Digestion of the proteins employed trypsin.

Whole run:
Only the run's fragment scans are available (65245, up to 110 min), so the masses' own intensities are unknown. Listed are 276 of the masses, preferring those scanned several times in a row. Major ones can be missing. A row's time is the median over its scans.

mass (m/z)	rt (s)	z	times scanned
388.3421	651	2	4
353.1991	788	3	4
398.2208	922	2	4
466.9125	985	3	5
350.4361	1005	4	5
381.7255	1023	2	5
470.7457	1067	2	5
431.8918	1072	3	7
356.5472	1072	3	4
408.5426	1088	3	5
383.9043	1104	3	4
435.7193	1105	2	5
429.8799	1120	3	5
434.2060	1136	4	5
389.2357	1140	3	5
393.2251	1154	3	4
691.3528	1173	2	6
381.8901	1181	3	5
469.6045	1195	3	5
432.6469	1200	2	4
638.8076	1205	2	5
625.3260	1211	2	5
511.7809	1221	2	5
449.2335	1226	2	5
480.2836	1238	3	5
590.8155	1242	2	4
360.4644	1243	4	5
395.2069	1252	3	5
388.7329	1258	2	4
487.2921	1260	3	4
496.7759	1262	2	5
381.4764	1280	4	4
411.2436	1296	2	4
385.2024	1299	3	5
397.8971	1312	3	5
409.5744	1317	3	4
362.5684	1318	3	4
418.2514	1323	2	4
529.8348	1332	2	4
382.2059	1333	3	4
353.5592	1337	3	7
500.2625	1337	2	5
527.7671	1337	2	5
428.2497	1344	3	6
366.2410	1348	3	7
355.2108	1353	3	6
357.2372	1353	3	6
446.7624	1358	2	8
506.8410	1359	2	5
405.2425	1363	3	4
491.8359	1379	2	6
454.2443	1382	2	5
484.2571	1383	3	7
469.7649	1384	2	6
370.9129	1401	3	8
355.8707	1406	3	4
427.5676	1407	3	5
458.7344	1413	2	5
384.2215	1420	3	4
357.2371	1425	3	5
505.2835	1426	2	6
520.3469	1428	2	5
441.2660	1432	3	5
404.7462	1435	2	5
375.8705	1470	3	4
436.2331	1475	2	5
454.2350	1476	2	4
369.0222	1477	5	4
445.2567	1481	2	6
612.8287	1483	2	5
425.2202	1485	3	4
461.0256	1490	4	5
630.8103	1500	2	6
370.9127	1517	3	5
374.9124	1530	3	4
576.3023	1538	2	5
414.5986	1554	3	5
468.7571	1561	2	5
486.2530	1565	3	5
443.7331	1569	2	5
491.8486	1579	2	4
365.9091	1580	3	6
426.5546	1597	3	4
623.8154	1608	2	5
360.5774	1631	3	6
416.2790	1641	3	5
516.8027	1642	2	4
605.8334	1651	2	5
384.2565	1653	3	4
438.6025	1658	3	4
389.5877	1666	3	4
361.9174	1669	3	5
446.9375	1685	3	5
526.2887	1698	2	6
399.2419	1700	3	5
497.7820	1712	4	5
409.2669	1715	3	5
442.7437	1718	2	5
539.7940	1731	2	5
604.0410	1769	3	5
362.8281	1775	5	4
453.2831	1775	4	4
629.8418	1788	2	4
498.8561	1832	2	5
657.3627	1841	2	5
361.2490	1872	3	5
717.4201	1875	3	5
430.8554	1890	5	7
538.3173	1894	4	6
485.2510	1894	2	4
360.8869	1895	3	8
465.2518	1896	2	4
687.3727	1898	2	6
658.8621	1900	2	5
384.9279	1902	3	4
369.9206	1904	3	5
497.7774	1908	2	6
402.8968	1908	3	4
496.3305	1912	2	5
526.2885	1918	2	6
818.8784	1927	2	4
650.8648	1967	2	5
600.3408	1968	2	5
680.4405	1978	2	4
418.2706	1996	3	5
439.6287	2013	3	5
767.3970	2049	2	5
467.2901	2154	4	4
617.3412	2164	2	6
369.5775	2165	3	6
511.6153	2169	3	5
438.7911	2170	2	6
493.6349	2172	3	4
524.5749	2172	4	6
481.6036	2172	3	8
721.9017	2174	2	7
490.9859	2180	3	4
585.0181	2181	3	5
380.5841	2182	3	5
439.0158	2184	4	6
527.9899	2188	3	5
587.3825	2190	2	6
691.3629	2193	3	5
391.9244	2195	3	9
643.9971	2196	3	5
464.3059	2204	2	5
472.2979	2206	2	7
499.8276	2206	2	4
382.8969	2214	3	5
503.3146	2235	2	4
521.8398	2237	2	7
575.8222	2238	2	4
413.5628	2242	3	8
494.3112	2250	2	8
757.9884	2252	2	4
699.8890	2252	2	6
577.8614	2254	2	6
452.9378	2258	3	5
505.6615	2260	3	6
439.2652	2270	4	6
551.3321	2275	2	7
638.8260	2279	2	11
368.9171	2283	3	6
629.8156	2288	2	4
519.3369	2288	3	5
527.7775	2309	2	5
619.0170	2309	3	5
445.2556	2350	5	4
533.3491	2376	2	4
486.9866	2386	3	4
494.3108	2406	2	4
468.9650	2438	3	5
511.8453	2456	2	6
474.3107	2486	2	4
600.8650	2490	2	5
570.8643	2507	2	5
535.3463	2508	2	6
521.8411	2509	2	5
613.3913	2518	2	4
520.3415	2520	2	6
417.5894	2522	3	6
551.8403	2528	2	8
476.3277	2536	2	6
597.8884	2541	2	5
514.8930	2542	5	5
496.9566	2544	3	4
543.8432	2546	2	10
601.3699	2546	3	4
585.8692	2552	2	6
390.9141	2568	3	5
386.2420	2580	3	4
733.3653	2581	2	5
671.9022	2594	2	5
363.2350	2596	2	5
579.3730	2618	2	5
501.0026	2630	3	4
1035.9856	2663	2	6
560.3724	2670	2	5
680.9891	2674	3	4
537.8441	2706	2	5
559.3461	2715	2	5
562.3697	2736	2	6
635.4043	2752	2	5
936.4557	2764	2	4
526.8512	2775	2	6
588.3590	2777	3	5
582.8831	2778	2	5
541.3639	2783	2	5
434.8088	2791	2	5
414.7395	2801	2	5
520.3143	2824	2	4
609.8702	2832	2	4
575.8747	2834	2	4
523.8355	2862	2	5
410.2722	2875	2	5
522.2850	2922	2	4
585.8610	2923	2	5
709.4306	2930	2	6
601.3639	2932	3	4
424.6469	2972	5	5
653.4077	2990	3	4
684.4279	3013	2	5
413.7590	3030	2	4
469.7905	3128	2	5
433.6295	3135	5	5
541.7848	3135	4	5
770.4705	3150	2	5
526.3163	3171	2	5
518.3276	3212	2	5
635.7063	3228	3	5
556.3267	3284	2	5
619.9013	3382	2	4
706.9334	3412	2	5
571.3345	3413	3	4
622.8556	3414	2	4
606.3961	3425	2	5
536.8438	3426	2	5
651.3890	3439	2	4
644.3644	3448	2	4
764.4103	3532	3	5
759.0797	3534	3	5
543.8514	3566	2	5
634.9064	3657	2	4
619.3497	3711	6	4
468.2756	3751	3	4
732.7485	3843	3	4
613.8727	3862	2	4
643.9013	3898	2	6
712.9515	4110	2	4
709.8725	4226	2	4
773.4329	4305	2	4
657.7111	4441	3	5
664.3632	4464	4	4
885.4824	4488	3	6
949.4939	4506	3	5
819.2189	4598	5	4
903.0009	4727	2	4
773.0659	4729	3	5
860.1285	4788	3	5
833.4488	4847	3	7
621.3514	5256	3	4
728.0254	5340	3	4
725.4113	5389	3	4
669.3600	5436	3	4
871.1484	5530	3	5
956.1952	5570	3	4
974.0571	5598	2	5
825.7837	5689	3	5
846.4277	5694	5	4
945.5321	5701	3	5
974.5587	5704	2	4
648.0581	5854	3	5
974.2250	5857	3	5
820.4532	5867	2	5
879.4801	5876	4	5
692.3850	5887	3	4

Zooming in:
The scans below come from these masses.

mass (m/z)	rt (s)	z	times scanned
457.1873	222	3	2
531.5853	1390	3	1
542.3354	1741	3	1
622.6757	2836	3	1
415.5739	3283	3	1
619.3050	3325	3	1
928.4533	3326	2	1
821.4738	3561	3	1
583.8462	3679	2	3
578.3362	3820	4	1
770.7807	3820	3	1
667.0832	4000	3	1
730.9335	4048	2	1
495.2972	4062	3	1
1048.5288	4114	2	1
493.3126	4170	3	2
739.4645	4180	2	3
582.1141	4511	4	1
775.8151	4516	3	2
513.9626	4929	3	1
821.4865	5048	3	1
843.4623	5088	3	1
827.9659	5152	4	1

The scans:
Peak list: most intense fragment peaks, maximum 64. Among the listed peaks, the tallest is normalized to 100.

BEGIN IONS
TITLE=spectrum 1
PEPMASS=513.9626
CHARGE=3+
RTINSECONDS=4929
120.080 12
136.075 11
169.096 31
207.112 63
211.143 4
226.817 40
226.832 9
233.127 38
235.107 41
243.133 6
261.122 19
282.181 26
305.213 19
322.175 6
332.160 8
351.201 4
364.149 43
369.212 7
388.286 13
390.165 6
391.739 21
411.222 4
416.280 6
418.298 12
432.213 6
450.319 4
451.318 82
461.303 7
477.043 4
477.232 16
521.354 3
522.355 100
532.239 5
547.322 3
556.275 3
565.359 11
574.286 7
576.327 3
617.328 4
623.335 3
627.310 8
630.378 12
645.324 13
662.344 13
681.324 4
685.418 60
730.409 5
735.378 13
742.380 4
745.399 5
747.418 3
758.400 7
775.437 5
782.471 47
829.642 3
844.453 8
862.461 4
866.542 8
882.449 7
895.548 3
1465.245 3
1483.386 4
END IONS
Suggested sequence: SFELPALPYAK(+304.21)
Match confidence: 99%
Fragment ions:
y1: 451.318
y2: 522.355
y3: 685.418
y4: 782.471
y4++: 391.739
y5: 895.548
b2: 235.107
b3: 364.149
b4: 477.232
b5: 574.286
b6: 645.324
b7: 758.400
b5-H2O: 556.275
b6-H2O: 627.310
a2: 207.112
a6: 617.328
a7: 730.409
int PA: 169.096
int LP: 211.143
int PY-CO: 233.127
int EL: 243.133
int PY: 261.122
int LPA: 282.181
int PYA: 332.160
int ELPA: 411.222
imm(F): 120.080
imm(Y): 136.075
cleaved tag: 305.213

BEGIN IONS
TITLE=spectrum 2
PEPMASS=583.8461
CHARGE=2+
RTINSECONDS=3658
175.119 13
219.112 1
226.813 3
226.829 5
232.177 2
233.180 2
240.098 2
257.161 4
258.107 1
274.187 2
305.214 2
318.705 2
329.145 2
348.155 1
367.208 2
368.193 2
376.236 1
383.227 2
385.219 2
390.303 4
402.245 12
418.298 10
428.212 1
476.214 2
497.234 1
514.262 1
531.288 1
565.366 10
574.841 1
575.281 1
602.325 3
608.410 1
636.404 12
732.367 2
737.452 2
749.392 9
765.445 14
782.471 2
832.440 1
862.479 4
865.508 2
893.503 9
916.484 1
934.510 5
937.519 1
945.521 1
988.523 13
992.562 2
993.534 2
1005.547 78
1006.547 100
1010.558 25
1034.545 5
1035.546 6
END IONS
Suggested sequence: (+304.21)-LFAEQVR
Match confidence: 99%
Fragment ions:
y1: 175.119
y2: 274.187
y3: 402.245
y4: 531.288
y5: 602.325
y6: 749.392
b1: 418.298
b2: 565.366
b3: 636.404
b4: 765.445
b5: 893.503
y2-NH3: 257.161
y3-NH3: 385.219
y4-NH3: 514.262
y6-NH3: 732.367
a1: 390.303
a3: 608.410
a4: 737.452
a5: 865.508
p-H2O++: 574.841
int AEQ: 329.145
int FAE: 348.155
int AEQV: 428.212
int FAEQ: 476.214
cleaved tag: 305.214

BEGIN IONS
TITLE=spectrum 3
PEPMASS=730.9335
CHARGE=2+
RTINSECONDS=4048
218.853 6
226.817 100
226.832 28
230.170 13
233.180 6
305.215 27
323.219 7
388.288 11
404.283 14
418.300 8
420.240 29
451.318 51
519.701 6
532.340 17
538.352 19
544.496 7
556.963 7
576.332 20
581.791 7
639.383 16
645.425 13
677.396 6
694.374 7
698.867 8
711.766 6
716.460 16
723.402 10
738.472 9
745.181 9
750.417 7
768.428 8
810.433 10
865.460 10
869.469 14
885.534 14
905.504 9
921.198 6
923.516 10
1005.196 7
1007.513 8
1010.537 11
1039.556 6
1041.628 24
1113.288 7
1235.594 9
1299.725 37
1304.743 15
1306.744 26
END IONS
Suggested sequence: (+304.21)-N(+0.98)GVFSISK(+304.21)
Match confidence: 99%
Fragment ions:
y1: 451.318
y2: 538.352
y4: 738.472
y5: 885.534
y7: 1041.628
b1: 420.240
b3: 576.332
b4: 723.402
b5: 810.433
b6: 923.516
b7: 1010.537
b6-H2O: 905.504
cleaved tag: 305.215

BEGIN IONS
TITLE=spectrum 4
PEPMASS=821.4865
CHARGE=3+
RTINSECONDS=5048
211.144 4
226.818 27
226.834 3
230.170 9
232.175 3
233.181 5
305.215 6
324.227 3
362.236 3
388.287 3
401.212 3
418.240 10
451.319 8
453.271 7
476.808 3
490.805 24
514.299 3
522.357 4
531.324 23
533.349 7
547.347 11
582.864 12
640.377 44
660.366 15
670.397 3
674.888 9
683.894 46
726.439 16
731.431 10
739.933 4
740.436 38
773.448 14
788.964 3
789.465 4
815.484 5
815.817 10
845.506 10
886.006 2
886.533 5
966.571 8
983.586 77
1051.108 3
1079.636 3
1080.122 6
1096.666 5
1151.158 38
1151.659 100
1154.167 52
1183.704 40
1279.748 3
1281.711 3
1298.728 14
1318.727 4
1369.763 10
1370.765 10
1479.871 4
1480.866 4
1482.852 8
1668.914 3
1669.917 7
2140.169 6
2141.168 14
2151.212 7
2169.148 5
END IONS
Suggested sequence: (+304.21)-GK(+304.21)GELADSLPLIEIGSVR
Match confidence: 99%
Fragment ions:
y4: 418.240
y5: 531.324
y6: 660.366
y7: 773.448
y8: 886.533
y9: 983.586
y10: 1096.666
y11: 1183.704
y12: 1298.728
y13: 1369.763
y14: 1482.852
y16: 1668.914
y17++: 1051.108
b1: 362.236
b4++: 490.805
b5++: 547.347
b6++: 582.864
b7: 1279.748
b7++: 640.377
b8++: 683.894
b9: 1479.871
b9++: 740.436
b10++: 788.964
b11++: 845.506
b13++: 966.571
y4-NH3: 401.212
y5-NH3: 514.299
y10-NH3: 1079.636
y12-NH3: 1281.711
b8-H2O++: 674.888
b9-H2O++: 731.431
p-H2O+++: 815.484
p-NH3+++: 815.817
int LP: 211.144
int LPL: 324.227
int PLIE: 453.271
cleaved tag: 305.215
b10++ M+1: 789.465
y13 M+1: 1370.765
b9 M+1: 1480.866

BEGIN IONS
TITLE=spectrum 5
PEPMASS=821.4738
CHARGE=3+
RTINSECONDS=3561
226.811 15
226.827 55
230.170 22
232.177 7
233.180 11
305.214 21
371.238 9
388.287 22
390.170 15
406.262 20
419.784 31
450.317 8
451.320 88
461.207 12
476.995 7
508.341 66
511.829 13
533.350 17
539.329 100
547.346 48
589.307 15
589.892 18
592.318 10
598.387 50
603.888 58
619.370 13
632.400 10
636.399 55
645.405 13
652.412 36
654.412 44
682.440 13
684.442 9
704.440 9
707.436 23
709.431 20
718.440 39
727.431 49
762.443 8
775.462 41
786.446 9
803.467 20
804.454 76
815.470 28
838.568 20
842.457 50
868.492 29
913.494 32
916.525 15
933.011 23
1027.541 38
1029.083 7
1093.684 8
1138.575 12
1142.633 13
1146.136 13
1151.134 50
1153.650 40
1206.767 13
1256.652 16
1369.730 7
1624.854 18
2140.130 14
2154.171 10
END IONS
Suggested sequence: (+304.21)-TK(+304.21)PSALTQNADEFK(+304.21)
Match confidence: 99%
Fragment ions:
y1: 451.320
y2: 598.387
y3: 727.431
y4: 842.457
y5: 913.494
y6: 1027.541
y8: 1256.652
y9: 1369.730
y12: 1624.854
y13++: 1029.083
b1: 406.262
b2: 838.568
b2++: 419.784
b4++: 511.829
b5: 1093.684
b5++: 547.346
b6: 1206.767
b6++: 603.888
b7++: 654.412
b8++: 718.440
b9++: 775.462
b11++: 868.492
b12++: 933.011
y7-NH3: 1138.575
b7-H2O++: 645.405
p-H2O+++: 815.470
cleaved tag: 305.214

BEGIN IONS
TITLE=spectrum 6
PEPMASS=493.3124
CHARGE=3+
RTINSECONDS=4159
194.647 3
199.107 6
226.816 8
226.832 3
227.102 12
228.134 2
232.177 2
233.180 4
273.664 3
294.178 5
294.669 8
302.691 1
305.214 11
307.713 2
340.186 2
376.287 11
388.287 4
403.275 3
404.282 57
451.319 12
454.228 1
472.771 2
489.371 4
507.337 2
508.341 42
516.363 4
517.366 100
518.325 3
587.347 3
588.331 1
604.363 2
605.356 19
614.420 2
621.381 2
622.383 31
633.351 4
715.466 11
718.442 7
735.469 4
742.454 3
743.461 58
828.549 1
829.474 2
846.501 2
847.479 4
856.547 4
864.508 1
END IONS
Suggested sequence: (+304.21)-VLPELNGK(+304.21)
Match confidence: 98%
Fragment ions:
y1: 451.319
y2: 508.341
y3: 622.383
y4: 735.469
y5: 864.508
b1: 404.282
b2: 517.366
b3: 614.420
b4: 743.461
b5: 856.547
y3-NH3: 605.356
y4-NH3: 718.442
y5-H2O: 846.501
y5-NH3: 847.479
y6-NH3++: 472.771
a1: 376.287
a2: 489.371
a4: 715.466
a5: 828.549
int PE-CO: 199.107
int PE: 227.102
int LN: 228.134
int LPE: 340.186
int PELN: 454.228
cleaved tag: 305.214

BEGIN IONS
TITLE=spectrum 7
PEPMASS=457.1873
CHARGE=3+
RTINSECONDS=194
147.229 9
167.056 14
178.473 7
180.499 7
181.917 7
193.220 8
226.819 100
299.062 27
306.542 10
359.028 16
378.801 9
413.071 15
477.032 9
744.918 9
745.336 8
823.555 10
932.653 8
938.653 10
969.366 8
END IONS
Suggested sequence: unknown

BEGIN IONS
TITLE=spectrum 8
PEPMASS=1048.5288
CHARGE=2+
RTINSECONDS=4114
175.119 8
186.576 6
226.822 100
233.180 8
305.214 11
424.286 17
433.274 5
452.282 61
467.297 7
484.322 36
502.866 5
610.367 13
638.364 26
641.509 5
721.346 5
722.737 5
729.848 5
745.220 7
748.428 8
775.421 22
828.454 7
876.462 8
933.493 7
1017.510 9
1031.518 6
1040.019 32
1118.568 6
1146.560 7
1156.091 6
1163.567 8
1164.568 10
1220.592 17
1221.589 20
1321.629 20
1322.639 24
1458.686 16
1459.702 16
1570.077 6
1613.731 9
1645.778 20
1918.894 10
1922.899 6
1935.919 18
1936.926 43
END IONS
Suggested sequence: (+304.21)-FWHTGN(+0.98)GYTNEPVLR
Match confidence: 85%
Fragment ions:
y1: 175.119
y4: 484.322
y7: 828.454
y10: 1163.567
y11: 1220.592
y12: 1321.629
y13: 1458.686
y13++: 729.848
b1: 452.282
b2: 638.364
b3: 775.421
b4: 876.462
b5: 933.493
y4-NH3: 467.297
y9-NH3: 1031.518
y10-NH3: 1146.560
y13-NH3++: 721.346
a1: 424.286
a2: 610.367
p-NH3++: 1040.019
cleaved tag: 305.214
y10 M+1: 1164.568
y11 M+1: 1221.589
y12 M+1: 1322.639
y13 M+1: 1459.702

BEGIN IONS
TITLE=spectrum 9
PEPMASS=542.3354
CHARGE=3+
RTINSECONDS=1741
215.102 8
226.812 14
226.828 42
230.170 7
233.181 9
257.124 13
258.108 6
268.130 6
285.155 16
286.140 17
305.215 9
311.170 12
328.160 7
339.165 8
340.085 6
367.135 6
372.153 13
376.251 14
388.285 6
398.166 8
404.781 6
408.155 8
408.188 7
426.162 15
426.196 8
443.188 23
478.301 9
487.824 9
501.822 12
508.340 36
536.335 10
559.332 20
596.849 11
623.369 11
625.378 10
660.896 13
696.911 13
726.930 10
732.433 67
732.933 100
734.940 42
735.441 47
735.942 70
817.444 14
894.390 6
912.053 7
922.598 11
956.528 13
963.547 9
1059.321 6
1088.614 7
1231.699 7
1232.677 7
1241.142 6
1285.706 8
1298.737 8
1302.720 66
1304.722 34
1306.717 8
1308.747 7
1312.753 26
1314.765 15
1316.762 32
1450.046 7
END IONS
Suggested sequence: (+304.21)-AK(+304.21)GHDGK(+304.21)
Match confidence: 90%
Fragment ions:
y2: 508.340
y3: 623.369
y5: 817.444
y6++: 625.378
b1: 376.251
b2++: 404.781
b4++: 501.822
b5++: 559.332
p-H2O+++: 536.335
cleaved tag: 305.215

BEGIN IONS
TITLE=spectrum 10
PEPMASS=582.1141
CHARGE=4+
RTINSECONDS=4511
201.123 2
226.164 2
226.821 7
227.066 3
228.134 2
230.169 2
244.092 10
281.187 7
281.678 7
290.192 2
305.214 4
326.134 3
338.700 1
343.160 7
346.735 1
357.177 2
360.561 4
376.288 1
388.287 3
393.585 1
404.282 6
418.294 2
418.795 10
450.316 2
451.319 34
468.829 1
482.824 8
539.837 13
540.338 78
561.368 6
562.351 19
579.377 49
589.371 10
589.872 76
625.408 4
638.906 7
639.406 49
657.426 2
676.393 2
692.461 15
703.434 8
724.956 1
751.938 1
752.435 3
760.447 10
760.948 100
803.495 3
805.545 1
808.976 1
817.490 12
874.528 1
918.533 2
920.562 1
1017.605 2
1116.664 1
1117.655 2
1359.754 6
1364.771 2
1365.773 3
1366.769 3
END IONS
Suggested sequence: (+304.21)-VK(+304.21)QDVVQDLIQK(+304.21)
Match confidence: 99%
Fragment ions:
y1: 451.319
y1++: 226.164
y2: 579.377
y2++: 290.192
y3: 692.461
y3++: 346.735
y4: 805.545
b1: 404.282
b2++: 418.795
b3++: 482.824
b4++: 540.338
b5++: 589.872
b6++: 639.406
b7++: 703.434
b8++: 760.948
b9++: 817.490
y2-H2O: 561.368
y2-NH3: 562.351
y2-NH3++: 281.678
b8-H2O++: 751.938
b8-NH3++: 752.435
b9-NH3++: 808.976
a1: 376.288
int VQ: 228.134
int QD: 244.092
int QDV: 343.160
int QDL: 357.177
int K(+304.21)QD: 676.393
cleaved tag: 305.214

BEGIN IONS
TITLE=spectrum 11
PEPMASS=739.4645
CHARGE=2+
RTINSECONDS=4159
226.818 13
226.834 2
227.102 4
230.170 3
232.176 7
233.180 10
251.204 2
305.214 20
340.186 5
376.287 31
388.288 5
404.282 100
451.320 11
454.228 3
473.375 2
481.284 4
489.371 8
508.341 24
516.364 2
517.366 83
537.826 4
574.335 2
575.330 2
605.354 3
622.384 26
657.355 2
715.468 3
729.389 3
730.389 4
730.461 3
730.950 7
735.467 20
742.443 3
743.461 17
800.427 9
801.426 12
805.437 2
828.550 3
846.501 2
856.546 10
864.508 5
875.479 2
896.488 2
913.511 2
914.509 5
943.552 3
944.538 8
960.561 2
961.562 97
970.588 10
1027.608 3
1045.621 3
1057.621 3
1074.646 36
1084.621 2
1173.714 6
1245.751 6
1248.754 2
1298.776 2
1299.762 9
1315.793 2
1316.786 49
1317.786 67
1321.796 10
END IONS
The same neutral mass as scan 6, in a different charge state and at about the same time. Recurring here: that scan's b2, b4, b5, y1, y2, y3, y4 and y5.
Suggested sequence: (+304.21)-VLPELNGK(+304.21)
Match confidence: 98%
Fragment ions:
y1: 451.320
y2: 508.341
y3: 622.384
y4: 735.467
y5: 864.508
y6: 961.562
y6++: 481.284
y7: 1074.646
y7++: 537.826
b1: 404.282
b2: 517.366
b4: 743.461
b5: 856.546
b6: 970.588
b7: 1027.608
y3-NH3: 605.354
y5-H2O: 846.501
y6-H2O: 943.552
y6-NH3: 944.538
y7-NH3: 1057.621
a1: 376.287
a2: 489.371
a4: 715.468
a5: 828.550
p-H2O++: 730.461
p-NH3++: 730.950
int PE: 227.102
int LPE: 340.186
int PELN: 454.228
cleaved tag: 305.214

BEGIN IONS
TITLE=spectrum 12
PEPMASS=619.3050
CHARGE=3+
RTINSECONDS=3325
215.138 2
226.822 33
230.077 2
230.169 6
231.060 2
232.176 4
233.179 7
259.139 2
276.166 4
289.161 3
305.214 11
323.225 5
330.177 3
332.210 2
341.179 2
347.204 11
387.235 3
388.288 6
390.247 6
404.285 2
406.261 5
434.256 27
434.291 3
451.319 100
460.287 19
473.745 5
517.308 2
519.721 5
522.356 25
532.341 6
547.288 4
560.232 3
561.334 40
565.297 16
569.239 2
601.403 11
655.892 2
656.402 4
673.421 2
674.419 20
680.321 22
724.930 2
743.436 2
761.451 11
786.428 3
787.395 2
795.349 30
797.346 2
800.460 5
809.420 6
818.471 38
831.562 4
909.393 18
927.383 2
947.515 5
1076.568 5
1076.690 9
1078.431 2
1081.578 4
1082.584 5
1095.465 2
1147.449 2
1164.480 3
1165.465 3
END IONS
Suggested sequence: (+304.21)-EMDDNEGSLTLATR
Match confidence: 99%
Fragment ions:
y2: 276.166
y3: 347.204
y4: 460.287
y5: 561.334
y6: 674.419
y7: 761.451
y8: 818.471
y9: 947.515
b1: 434.256
b2: 565.297
b3: 680.321
b4: 795.349
b5: 909.393
b7: 1095.465
y2-NH3: 259.139
y3-NH3: 330.177
y6-H2O: 656.402
y7-H2O: 743.436
y8-H2O: 800.460
b2-H2O: 547.288
b7-NH3: 1078.431
b8-H2O: 1164.480
b8-NH3: 1165.465
a1: 406.261
int LT: 215.138
int DN: 230.077
int DD: 231.060
cleaved tag: 305.214

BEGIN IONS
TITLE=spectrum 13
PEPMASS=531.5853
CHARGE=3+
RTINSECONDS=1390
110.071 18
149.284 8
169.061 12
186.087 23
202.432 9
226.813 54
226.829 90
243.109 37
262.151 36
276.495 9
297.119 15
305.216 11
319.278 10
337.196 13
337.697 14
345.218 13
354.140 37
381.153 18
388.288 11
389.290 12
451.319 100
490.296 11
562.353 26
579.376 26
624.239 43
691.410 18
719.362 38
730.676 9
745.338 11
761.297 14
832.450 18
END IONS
Suggested sequence: (+304.21)-GQNDLHSC(+57.02)DSR
Match confidence: 99%
Fragment ions:
y2: 262.151
y5: 624.239
y6: 761.297
y6++: 381.153
b2: 490.296
b4: 719.362
b5: 832.450
imm(H): 110.071
cleaved tag: 305.216

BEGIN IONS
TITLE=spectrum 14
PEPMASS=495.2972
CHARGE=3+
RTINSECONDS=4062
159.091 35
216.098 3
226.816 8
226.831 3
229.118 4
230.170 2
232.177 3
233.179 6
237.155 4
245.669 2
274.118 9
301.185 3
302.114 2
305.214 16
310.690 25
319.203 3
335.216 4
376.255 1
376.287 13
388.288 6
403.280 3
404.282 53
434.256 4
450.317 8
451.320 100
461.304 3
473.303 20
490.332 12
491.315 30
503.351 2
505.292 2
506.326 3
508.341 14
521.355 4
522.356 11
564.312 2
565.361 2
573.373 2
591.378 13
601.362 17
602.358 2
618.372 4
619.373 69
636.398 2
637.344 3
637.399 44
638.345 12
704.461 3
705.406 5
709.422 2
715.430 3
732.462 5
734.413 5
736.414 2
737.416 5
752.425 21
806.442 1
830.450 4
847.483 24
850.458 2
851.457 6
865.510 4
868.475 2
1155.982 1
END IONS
Suggested sequence: (+304.21)-VSQLDWK(+304.21)
Match confidence: 98%
Fragment ions:
y1: 451.320
y2: 637.399
y2++: 319.203
y3: 752.425
y4: 865.510
b1: 404.282
b2: 491.315
b3: 619.373
b4: 732.462
b5: 847.483
y2-NH3++: 310.690
y3-H2O: 734.413
b2-H2O: 473.303
b3-H2O: 601.362
b4-NH3: 715.430
b5-NH3: 830.450
a1: 376.287
a3: 591.378
a4: 704.461
int SQ: 216.098
int LD: 229.118
int DW-CO: 274.118
int DW: 302.114
imm(W): 159.091
cleaved tag: 305.214

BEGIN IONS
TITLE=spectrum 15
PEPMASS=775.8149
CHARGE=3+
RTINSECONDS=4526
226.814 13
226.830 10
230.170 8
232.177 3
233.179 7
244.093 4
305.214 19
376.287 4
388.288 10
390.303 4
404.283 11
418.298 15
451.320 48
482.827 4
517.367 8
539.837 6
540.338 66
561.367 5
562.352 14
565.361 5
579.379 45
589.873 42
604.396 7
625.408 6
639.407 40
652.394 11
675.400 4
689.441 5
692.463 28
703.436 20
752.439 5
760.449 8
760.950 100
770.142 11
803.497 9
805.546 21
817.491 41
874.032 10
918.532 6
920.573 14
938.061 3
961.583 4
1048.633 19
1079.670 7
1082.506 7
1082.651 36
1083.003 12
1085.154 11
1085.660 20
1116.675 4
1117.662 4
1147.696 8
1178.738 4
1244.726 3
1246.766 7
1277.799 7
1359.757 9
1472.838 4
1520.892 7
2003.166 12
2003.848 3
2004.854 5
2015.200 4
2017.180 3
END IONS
Same neutral mass as scan 10, in a different charge state and at about the same time. The peaks in common include scan 10's b6++, b7++, b8++, b9++, y1, y2, y3 and y4.
Suggested sequence: (+304.21)-VK(+304.21)QDVVQDLIQK(+304.21)
Match confidence: 99%
Fragment ions:
y1: 451.320
y2: 579.379
y3: 692.463
y4: 805.546
y5: 920.573
y6: 1048.633
y7: 1147.696
y8: 1246.766
y11++: 961.583
b1: 404.283
b3++: 482.827
b4: 1079.670
b4++: 540.338
b5: 1178.738
b5++: 589.873
b6: 1277.799
b6++: 639.407
b7++: 703.436
b8: 1520.892
b8++: 760.950
b9++: 817.491
b10++: 874.032
b11++: 938.061
y2-H2O: 561.367
y2-NH3: 562.352
y10-NH3: 1472.838
b8-NH3++: 752.439
a1: 376.287
p-NH3+++: 770.142
int QD: 244.093
cleaved tag: 305.214

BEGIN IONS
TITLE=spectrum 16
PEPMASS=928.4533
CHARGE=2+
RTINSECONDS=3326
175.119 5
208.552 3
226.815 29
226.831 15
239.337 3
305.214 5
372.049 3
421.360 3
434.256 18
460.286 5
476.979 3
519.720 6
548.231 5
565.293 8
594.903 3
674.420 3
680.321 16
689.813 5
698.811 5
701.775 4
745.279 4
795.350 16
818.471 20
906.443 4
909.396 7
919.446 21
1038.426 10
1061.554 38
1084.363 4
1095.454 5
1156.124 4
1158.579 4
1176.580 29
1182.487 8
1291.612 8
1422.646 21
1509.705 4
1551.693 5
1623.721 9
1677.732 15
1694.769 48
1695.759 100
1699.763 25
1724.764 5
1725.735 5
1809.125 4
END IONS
The same neutral mass as scan 12, in a different charge state and at about the same time. Shared peaks include scan 12's b2, b3, b4, b5, b7, y4, y6 and y8.
Suggested sequence: (+304.21)-EMDDNEGSLTLATR
Match confidence: 99%
Fragment ions:
y1: 175.119
y4: 460.286
y6: 674.420
y8: 818.471
y10: 1061.554
y11: 1176.580
y12: 1291.612
y13: 1422.646
b1: 434.256
b2: 565.293
b3: 680.321
b4: 795.350
b5: 909.396
b6: 1038.426
b7: 1095.454
b8: 1182.487
b11: 1509.705
y11-H2O: 1158.579
p-H2O++: 919.446
cleaved tag: 305.214

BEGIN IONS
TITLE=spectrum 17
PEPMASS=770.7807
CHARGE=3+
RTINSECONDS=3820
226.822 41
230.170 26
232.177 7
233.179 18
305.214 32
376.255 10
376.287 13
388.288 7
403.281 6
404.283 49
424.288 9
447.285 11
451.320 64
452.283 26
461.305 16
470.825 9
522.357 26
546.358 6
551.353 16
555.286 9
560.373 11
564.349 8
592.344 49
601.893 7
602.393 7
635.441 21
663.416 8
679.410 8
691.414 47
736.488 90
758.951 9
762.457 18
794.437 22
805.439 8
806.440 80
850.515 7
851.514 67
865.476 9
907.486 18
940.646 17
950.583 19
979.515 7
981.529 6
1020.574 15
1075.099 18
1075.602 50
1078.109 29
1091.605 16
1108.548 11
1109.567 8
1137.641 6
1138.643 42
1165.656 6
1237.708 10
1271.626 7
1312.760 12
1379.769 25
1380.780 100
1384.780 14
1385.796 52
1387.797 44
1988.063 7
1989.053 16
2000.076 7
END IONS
Suggested sequence: (+304.21)-FVQDANEYVGK(+304.21)K(+304.21)
Match confidence: 99%
Fragment ions:
y1: 451.320
y3: 940.646
y3++: 470.825
y5++: 601.893
y8++: 758.951
b1: 452.283
b2: 551.353
b3: 679.410
b4: 794.437
b5: 865.476
b6: 979.515
b7: 1108.548
b8: 1271.626
a1: 424.288
cleaved tag: 305.214
y5++ M+1: 602.393

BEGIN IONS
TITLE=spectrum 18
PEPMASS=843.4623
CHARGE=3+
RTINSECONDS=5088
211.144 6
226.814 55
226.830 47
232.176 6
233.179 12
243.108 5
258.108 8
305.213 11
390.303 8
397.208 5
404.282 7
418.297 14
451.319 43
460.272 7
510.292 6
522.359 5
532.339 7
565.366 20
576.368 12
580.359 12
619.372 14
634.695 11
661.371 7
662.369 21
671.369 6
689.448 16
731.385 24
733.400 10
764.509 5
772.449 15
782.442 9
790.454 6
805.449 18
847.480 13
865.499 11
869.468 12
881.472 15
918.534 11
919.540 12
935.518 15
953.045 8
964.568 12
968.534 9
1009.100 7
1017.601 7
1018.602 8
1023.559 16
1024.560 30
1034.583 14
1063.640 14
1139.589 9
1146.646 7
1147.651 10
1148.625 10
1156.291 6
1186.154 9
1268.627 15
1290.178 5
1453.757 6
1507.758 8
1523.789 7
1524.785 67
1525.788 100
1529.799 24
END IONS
Suggested sequence: (+304.21)-SLAIMDVNQNAVVSAMEK(+304.21)
Match confidence: 98%
Fragment ions:
y1: 451.319
y2: 580.359
y4: 782.442
y5: 869.468
y6: 968.534
b3: 576.368
b4: 689.448
b6: 935.518
b7: 1034.583
b8: 1148.625
cleaved tag: 305.213

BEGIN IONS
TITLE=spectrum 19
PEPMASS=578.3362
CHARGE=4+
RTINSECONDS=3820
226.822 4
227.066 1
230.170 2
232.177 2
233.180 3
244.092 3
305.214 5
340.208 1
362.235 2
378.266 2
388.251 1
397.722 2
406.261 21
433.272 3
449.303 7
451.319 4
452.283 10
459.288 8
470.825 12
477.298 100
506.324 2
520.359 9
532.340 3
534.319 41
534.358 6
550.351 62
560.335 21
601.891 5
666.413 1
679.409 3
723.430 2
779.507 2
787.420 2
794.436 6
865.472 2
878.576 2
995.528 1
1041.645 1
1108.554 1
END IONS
The same neutral mass as scan 17, at another charge and at about the same time. Shared peaks include scan 17's b1, b3, b4, b5, b7, y1, y3++ and y5++.
Suggested sequence: (+304.21)-FVQDANEYVGK(+304.21)K(+304.21)
Match confidence: 99%
Fragment ions:
y1: 451.319
y3++: 470.825
y4++: 520.359
y5++: 601.891
y6++: 666.413
y7++: 723.430
b1: 452.283
b3: 679.409
b4: 794.436
b5: 865.472
b7: 1108.554
cleaved tag: 305.214

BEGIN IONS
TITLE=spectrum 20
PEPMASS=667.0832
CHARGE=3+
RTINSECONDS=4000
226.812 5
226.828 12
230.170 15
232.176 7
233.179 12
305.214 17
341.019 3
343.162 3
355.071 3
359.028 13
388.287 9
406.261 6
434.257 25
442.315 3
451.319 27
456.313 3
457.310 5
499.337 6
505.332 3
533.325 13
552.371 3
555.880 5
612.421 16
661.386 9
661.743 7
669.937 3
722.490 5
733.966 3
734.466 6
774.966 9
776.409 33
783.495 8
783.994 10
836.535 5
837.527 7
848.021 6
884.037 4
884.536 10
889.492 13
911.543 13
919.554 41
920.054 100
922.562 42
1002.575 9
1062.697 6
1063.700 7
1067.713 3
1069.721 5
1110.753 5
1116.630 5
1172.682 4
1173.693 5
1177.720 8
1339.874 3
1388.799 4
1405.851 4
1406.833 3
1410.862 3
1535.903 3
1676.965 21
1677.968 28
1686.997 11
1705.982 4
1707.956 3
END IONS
Suggested sequence: (+304.21)-EVQDLLNK(+304.21)K(+304.21)
Match confidence: 99%
Fragment ions:
y1: 451.319
y2++: 442.315
y3++: 499.337
y4: 1110.753
y4++: 555.880
y5++: 612.421
y6++: 669.937
y7++: 733.966
y8++: 783.495
b1: 434.257
b2: 533.325
b3: 661.386
b4: 776.409
b5: 889.492
b6: 1002.575
b7: 1116.630
b8++: 774.966
a1: 406.261
a2: 505.332
int VQD: 343.162
cleaved tag: 305.214
y8++ M+1: 783.994

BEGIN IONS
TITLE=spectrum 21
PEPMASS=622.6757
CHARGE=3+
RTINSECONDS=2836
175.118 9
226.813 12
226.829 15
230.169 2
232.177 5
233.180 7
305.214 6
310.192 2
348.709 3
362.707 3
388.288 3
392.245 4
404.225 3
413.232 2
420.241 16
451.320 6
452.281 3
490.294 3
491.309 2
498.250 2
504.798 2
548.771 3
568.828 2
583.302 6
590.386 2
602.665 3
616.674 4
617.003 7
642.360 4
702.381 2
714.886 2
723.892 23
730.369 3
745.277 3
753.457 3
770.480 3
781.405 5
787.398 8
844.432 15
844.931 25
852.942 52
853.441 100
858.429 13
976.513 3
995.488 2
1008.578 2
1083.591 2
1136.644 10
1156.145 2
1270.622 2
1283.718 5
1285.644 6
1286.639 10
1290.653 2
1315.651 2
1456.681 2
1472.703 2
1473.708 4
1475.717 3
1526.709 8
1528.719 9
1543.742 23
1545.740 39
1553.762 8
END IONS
Suggested sequence: (+304.21)-DYFGAHTYK(+304.21)R
Match confidence: 99%
Fragment ions:
y1: 175.118
y3: 770.480
y5: 1008.578
y5++: 504.798
y7: 1136.644
y7++: 568.828
y8: 1283.718
y8++: 642.360
y9++: 723.892
b1: 420.241
b2: 583.302
b3: 730.369
b4: 787.398
b5: 858.429
b6: 995.488
b6++: 498.250
b7++: 548.771
y2-NH3: 590.386
y3-NH3: 753.457
y9-H2O++: 714.886
a1: 392.245
a3: 702.381
p-H2O+++: 616.674
p-NH3+++: 617.003
cleaved tag: 305.214

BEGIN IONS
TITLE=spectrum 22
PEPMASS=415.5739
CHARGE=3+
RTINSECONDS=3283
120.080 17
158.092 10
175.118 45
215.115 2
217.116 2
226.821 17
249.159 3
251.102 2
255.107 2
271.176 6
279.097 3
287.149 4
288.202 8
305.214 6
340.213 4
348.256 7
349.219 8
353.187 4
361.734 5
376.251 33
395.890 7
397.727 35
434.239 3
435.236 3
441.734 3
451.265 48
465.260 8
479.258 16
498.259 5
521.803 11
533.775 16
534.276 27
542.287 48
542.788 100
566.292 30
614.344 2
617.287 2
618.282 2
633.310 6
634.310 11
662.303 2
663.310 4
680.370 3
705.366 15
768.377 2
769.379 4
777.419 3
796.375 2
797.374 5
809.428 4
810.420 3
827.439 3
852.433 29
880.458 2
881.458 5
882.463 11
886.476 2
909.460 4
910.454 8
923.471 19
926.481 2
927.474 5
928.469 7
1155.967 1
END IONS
Suggested sequence: (+304.21)-AFRDYLR
Match confidence: 99%
Fragment ions:
y1: 175.118
y2: 288.202
y3: 451.265
y4: 566.292
y6++: 435.236
b1: 376.251
b3++: 340.213
b4++: 397.727
b5++: 479.258
y1-NH3: 158.092
y2-NH3: 271.176
y3-NH3: 434.239
y5-NH3: 705.366
y5-NH3++: 353.187
y6-NH3: 852.433
b4-NH3: 777.419
a1: 348.256
int DY-CO: 251.102
int DY: 279.097
imm(F): 120.080
cleaved tag: 305.214

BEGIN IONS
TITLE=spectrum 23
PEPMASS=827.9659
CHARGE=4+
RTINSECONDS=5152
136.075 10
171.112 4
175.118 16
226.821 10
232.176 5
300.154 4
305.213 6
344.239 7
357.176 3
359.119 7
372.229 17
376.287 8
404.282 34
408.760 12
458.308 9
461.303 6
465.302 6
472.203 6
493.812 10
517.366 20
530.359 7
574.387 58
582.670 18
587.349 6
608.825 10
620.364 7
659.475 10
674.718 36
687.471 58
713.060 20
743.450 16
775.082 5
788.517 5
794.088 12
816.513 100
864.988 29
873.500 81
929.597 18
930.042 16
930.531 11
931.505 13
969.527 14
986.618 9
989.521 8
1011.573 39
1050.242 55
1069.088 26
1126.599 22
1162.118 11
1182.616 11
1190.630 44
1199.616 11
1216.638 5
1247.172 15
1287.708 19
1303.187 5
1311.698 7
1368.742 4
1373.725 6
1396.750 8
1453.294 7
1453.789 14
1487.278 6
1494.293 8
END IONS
Suggested sequence: (+304.21)-VLGLELGADDYLPK(+304.21)PFNDRELVAR
Match confidence: 99%
Fragment ions:
y1: 175.118
y4: 458.308
y5: 587.349
y6: 743.450
y6++: 372.229
y10: 1216.638
y10++: 608.825
y12++: 873.500
y12+++: 582.670
y13++: 930.042
y13+++: 620.364
y14++: 1011.573
y14+++: 674.718
y15++: 1069.088
y15+++: 713.060
y16++: 1126.599
y17++: 1162.118
y17+++: 775.082
y18++: 1190.630
y18+++: 794.088
y19++: 1247.172
y20++: 1311.698
y22++: 1396.750
y22+++: 931.505
y23++: 1453.294
b1: 404.282
b2: 517.366
b3: 574.387
b4: 687.471
b5: 816.513
b6: 929.597
b7: 986.618
b10: 1287.708
y10-NH3: 1199.616
y12-NH3++: 864.988
y20-NH3++: 1303.187
a1: 376.287
a4: 659.475
a5: 788.517
int LG: 171.112
int GLE: 300.154
int LGAD: 357.176
int GADD: 359.119
int PK(+304.21): 530.359
imm(Y): 136.075
cleaved tag: 305.213
y23++ M+1: 1453.789

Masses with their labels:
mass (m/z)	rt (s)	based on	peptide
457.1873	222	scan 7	not assigned
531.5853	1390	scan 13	(+304.21)-GQNDLHSC(+57.02)DSR
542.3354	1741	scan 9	(+304.21)-AK(+304.21)GHDGK(+304.21)
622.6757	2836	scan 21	(+304.21)-DYFGAHTYK(+304.21)R
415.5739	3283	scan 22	(+304.21)-AFRDYLR
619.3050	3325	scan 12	(+304.21)-EMDDNEGSLTLATR
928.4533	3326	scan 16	(+304.21)-EMDDNEGSLTLATR
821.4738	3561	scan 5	(+304.21)-TK(+304.21)PSALTQNADEFK(+304.21)
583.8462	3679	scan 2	(+304.21)-LFAEQVR
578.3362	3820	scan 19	(+304.21)-FVQDANEYVGK(+304.21)K(+304.21)
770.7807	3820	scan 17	(+304.21)-FVQDANEYVGK(+304.21)K(+304.21)
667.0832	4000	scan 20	(+304.21)-EVQDLLNK(+304.21)K(+304.21)
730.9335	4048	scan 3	(+304.21)-N(+0.98)GVFSISK(+304.21)
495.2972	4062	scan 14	(+304.21)-VSQLDWK(+304.21)
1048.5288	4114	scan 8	(+304.21)-FWHTGN(+0.98)GYTNEPVLR
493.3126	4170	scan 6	(+304.21)-VLPELNGK(+304.21)
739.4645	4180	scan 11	(+304.21)-VLPELNGK(+304.21)
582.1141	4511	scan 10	(+304.21)-VK(+304.21)QDVVQDLIQK(+304.21)
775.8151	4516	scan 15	(+304.21)-VK(+304.21)QDVVQDLIQK(+304.21)
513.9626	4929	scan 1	SFELPALPYAK(+304.21)
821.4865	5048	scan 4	(+304.21)-GK(+304.21)GELADSLPLIEIGSVR
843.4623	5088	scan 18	(+304.21)-SLAIMDVNQNAVVSAMEK(+304.21)
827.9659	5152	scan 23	(+304.21)-VLGLELGADDYLPK(+304.21)PFNDRELVAR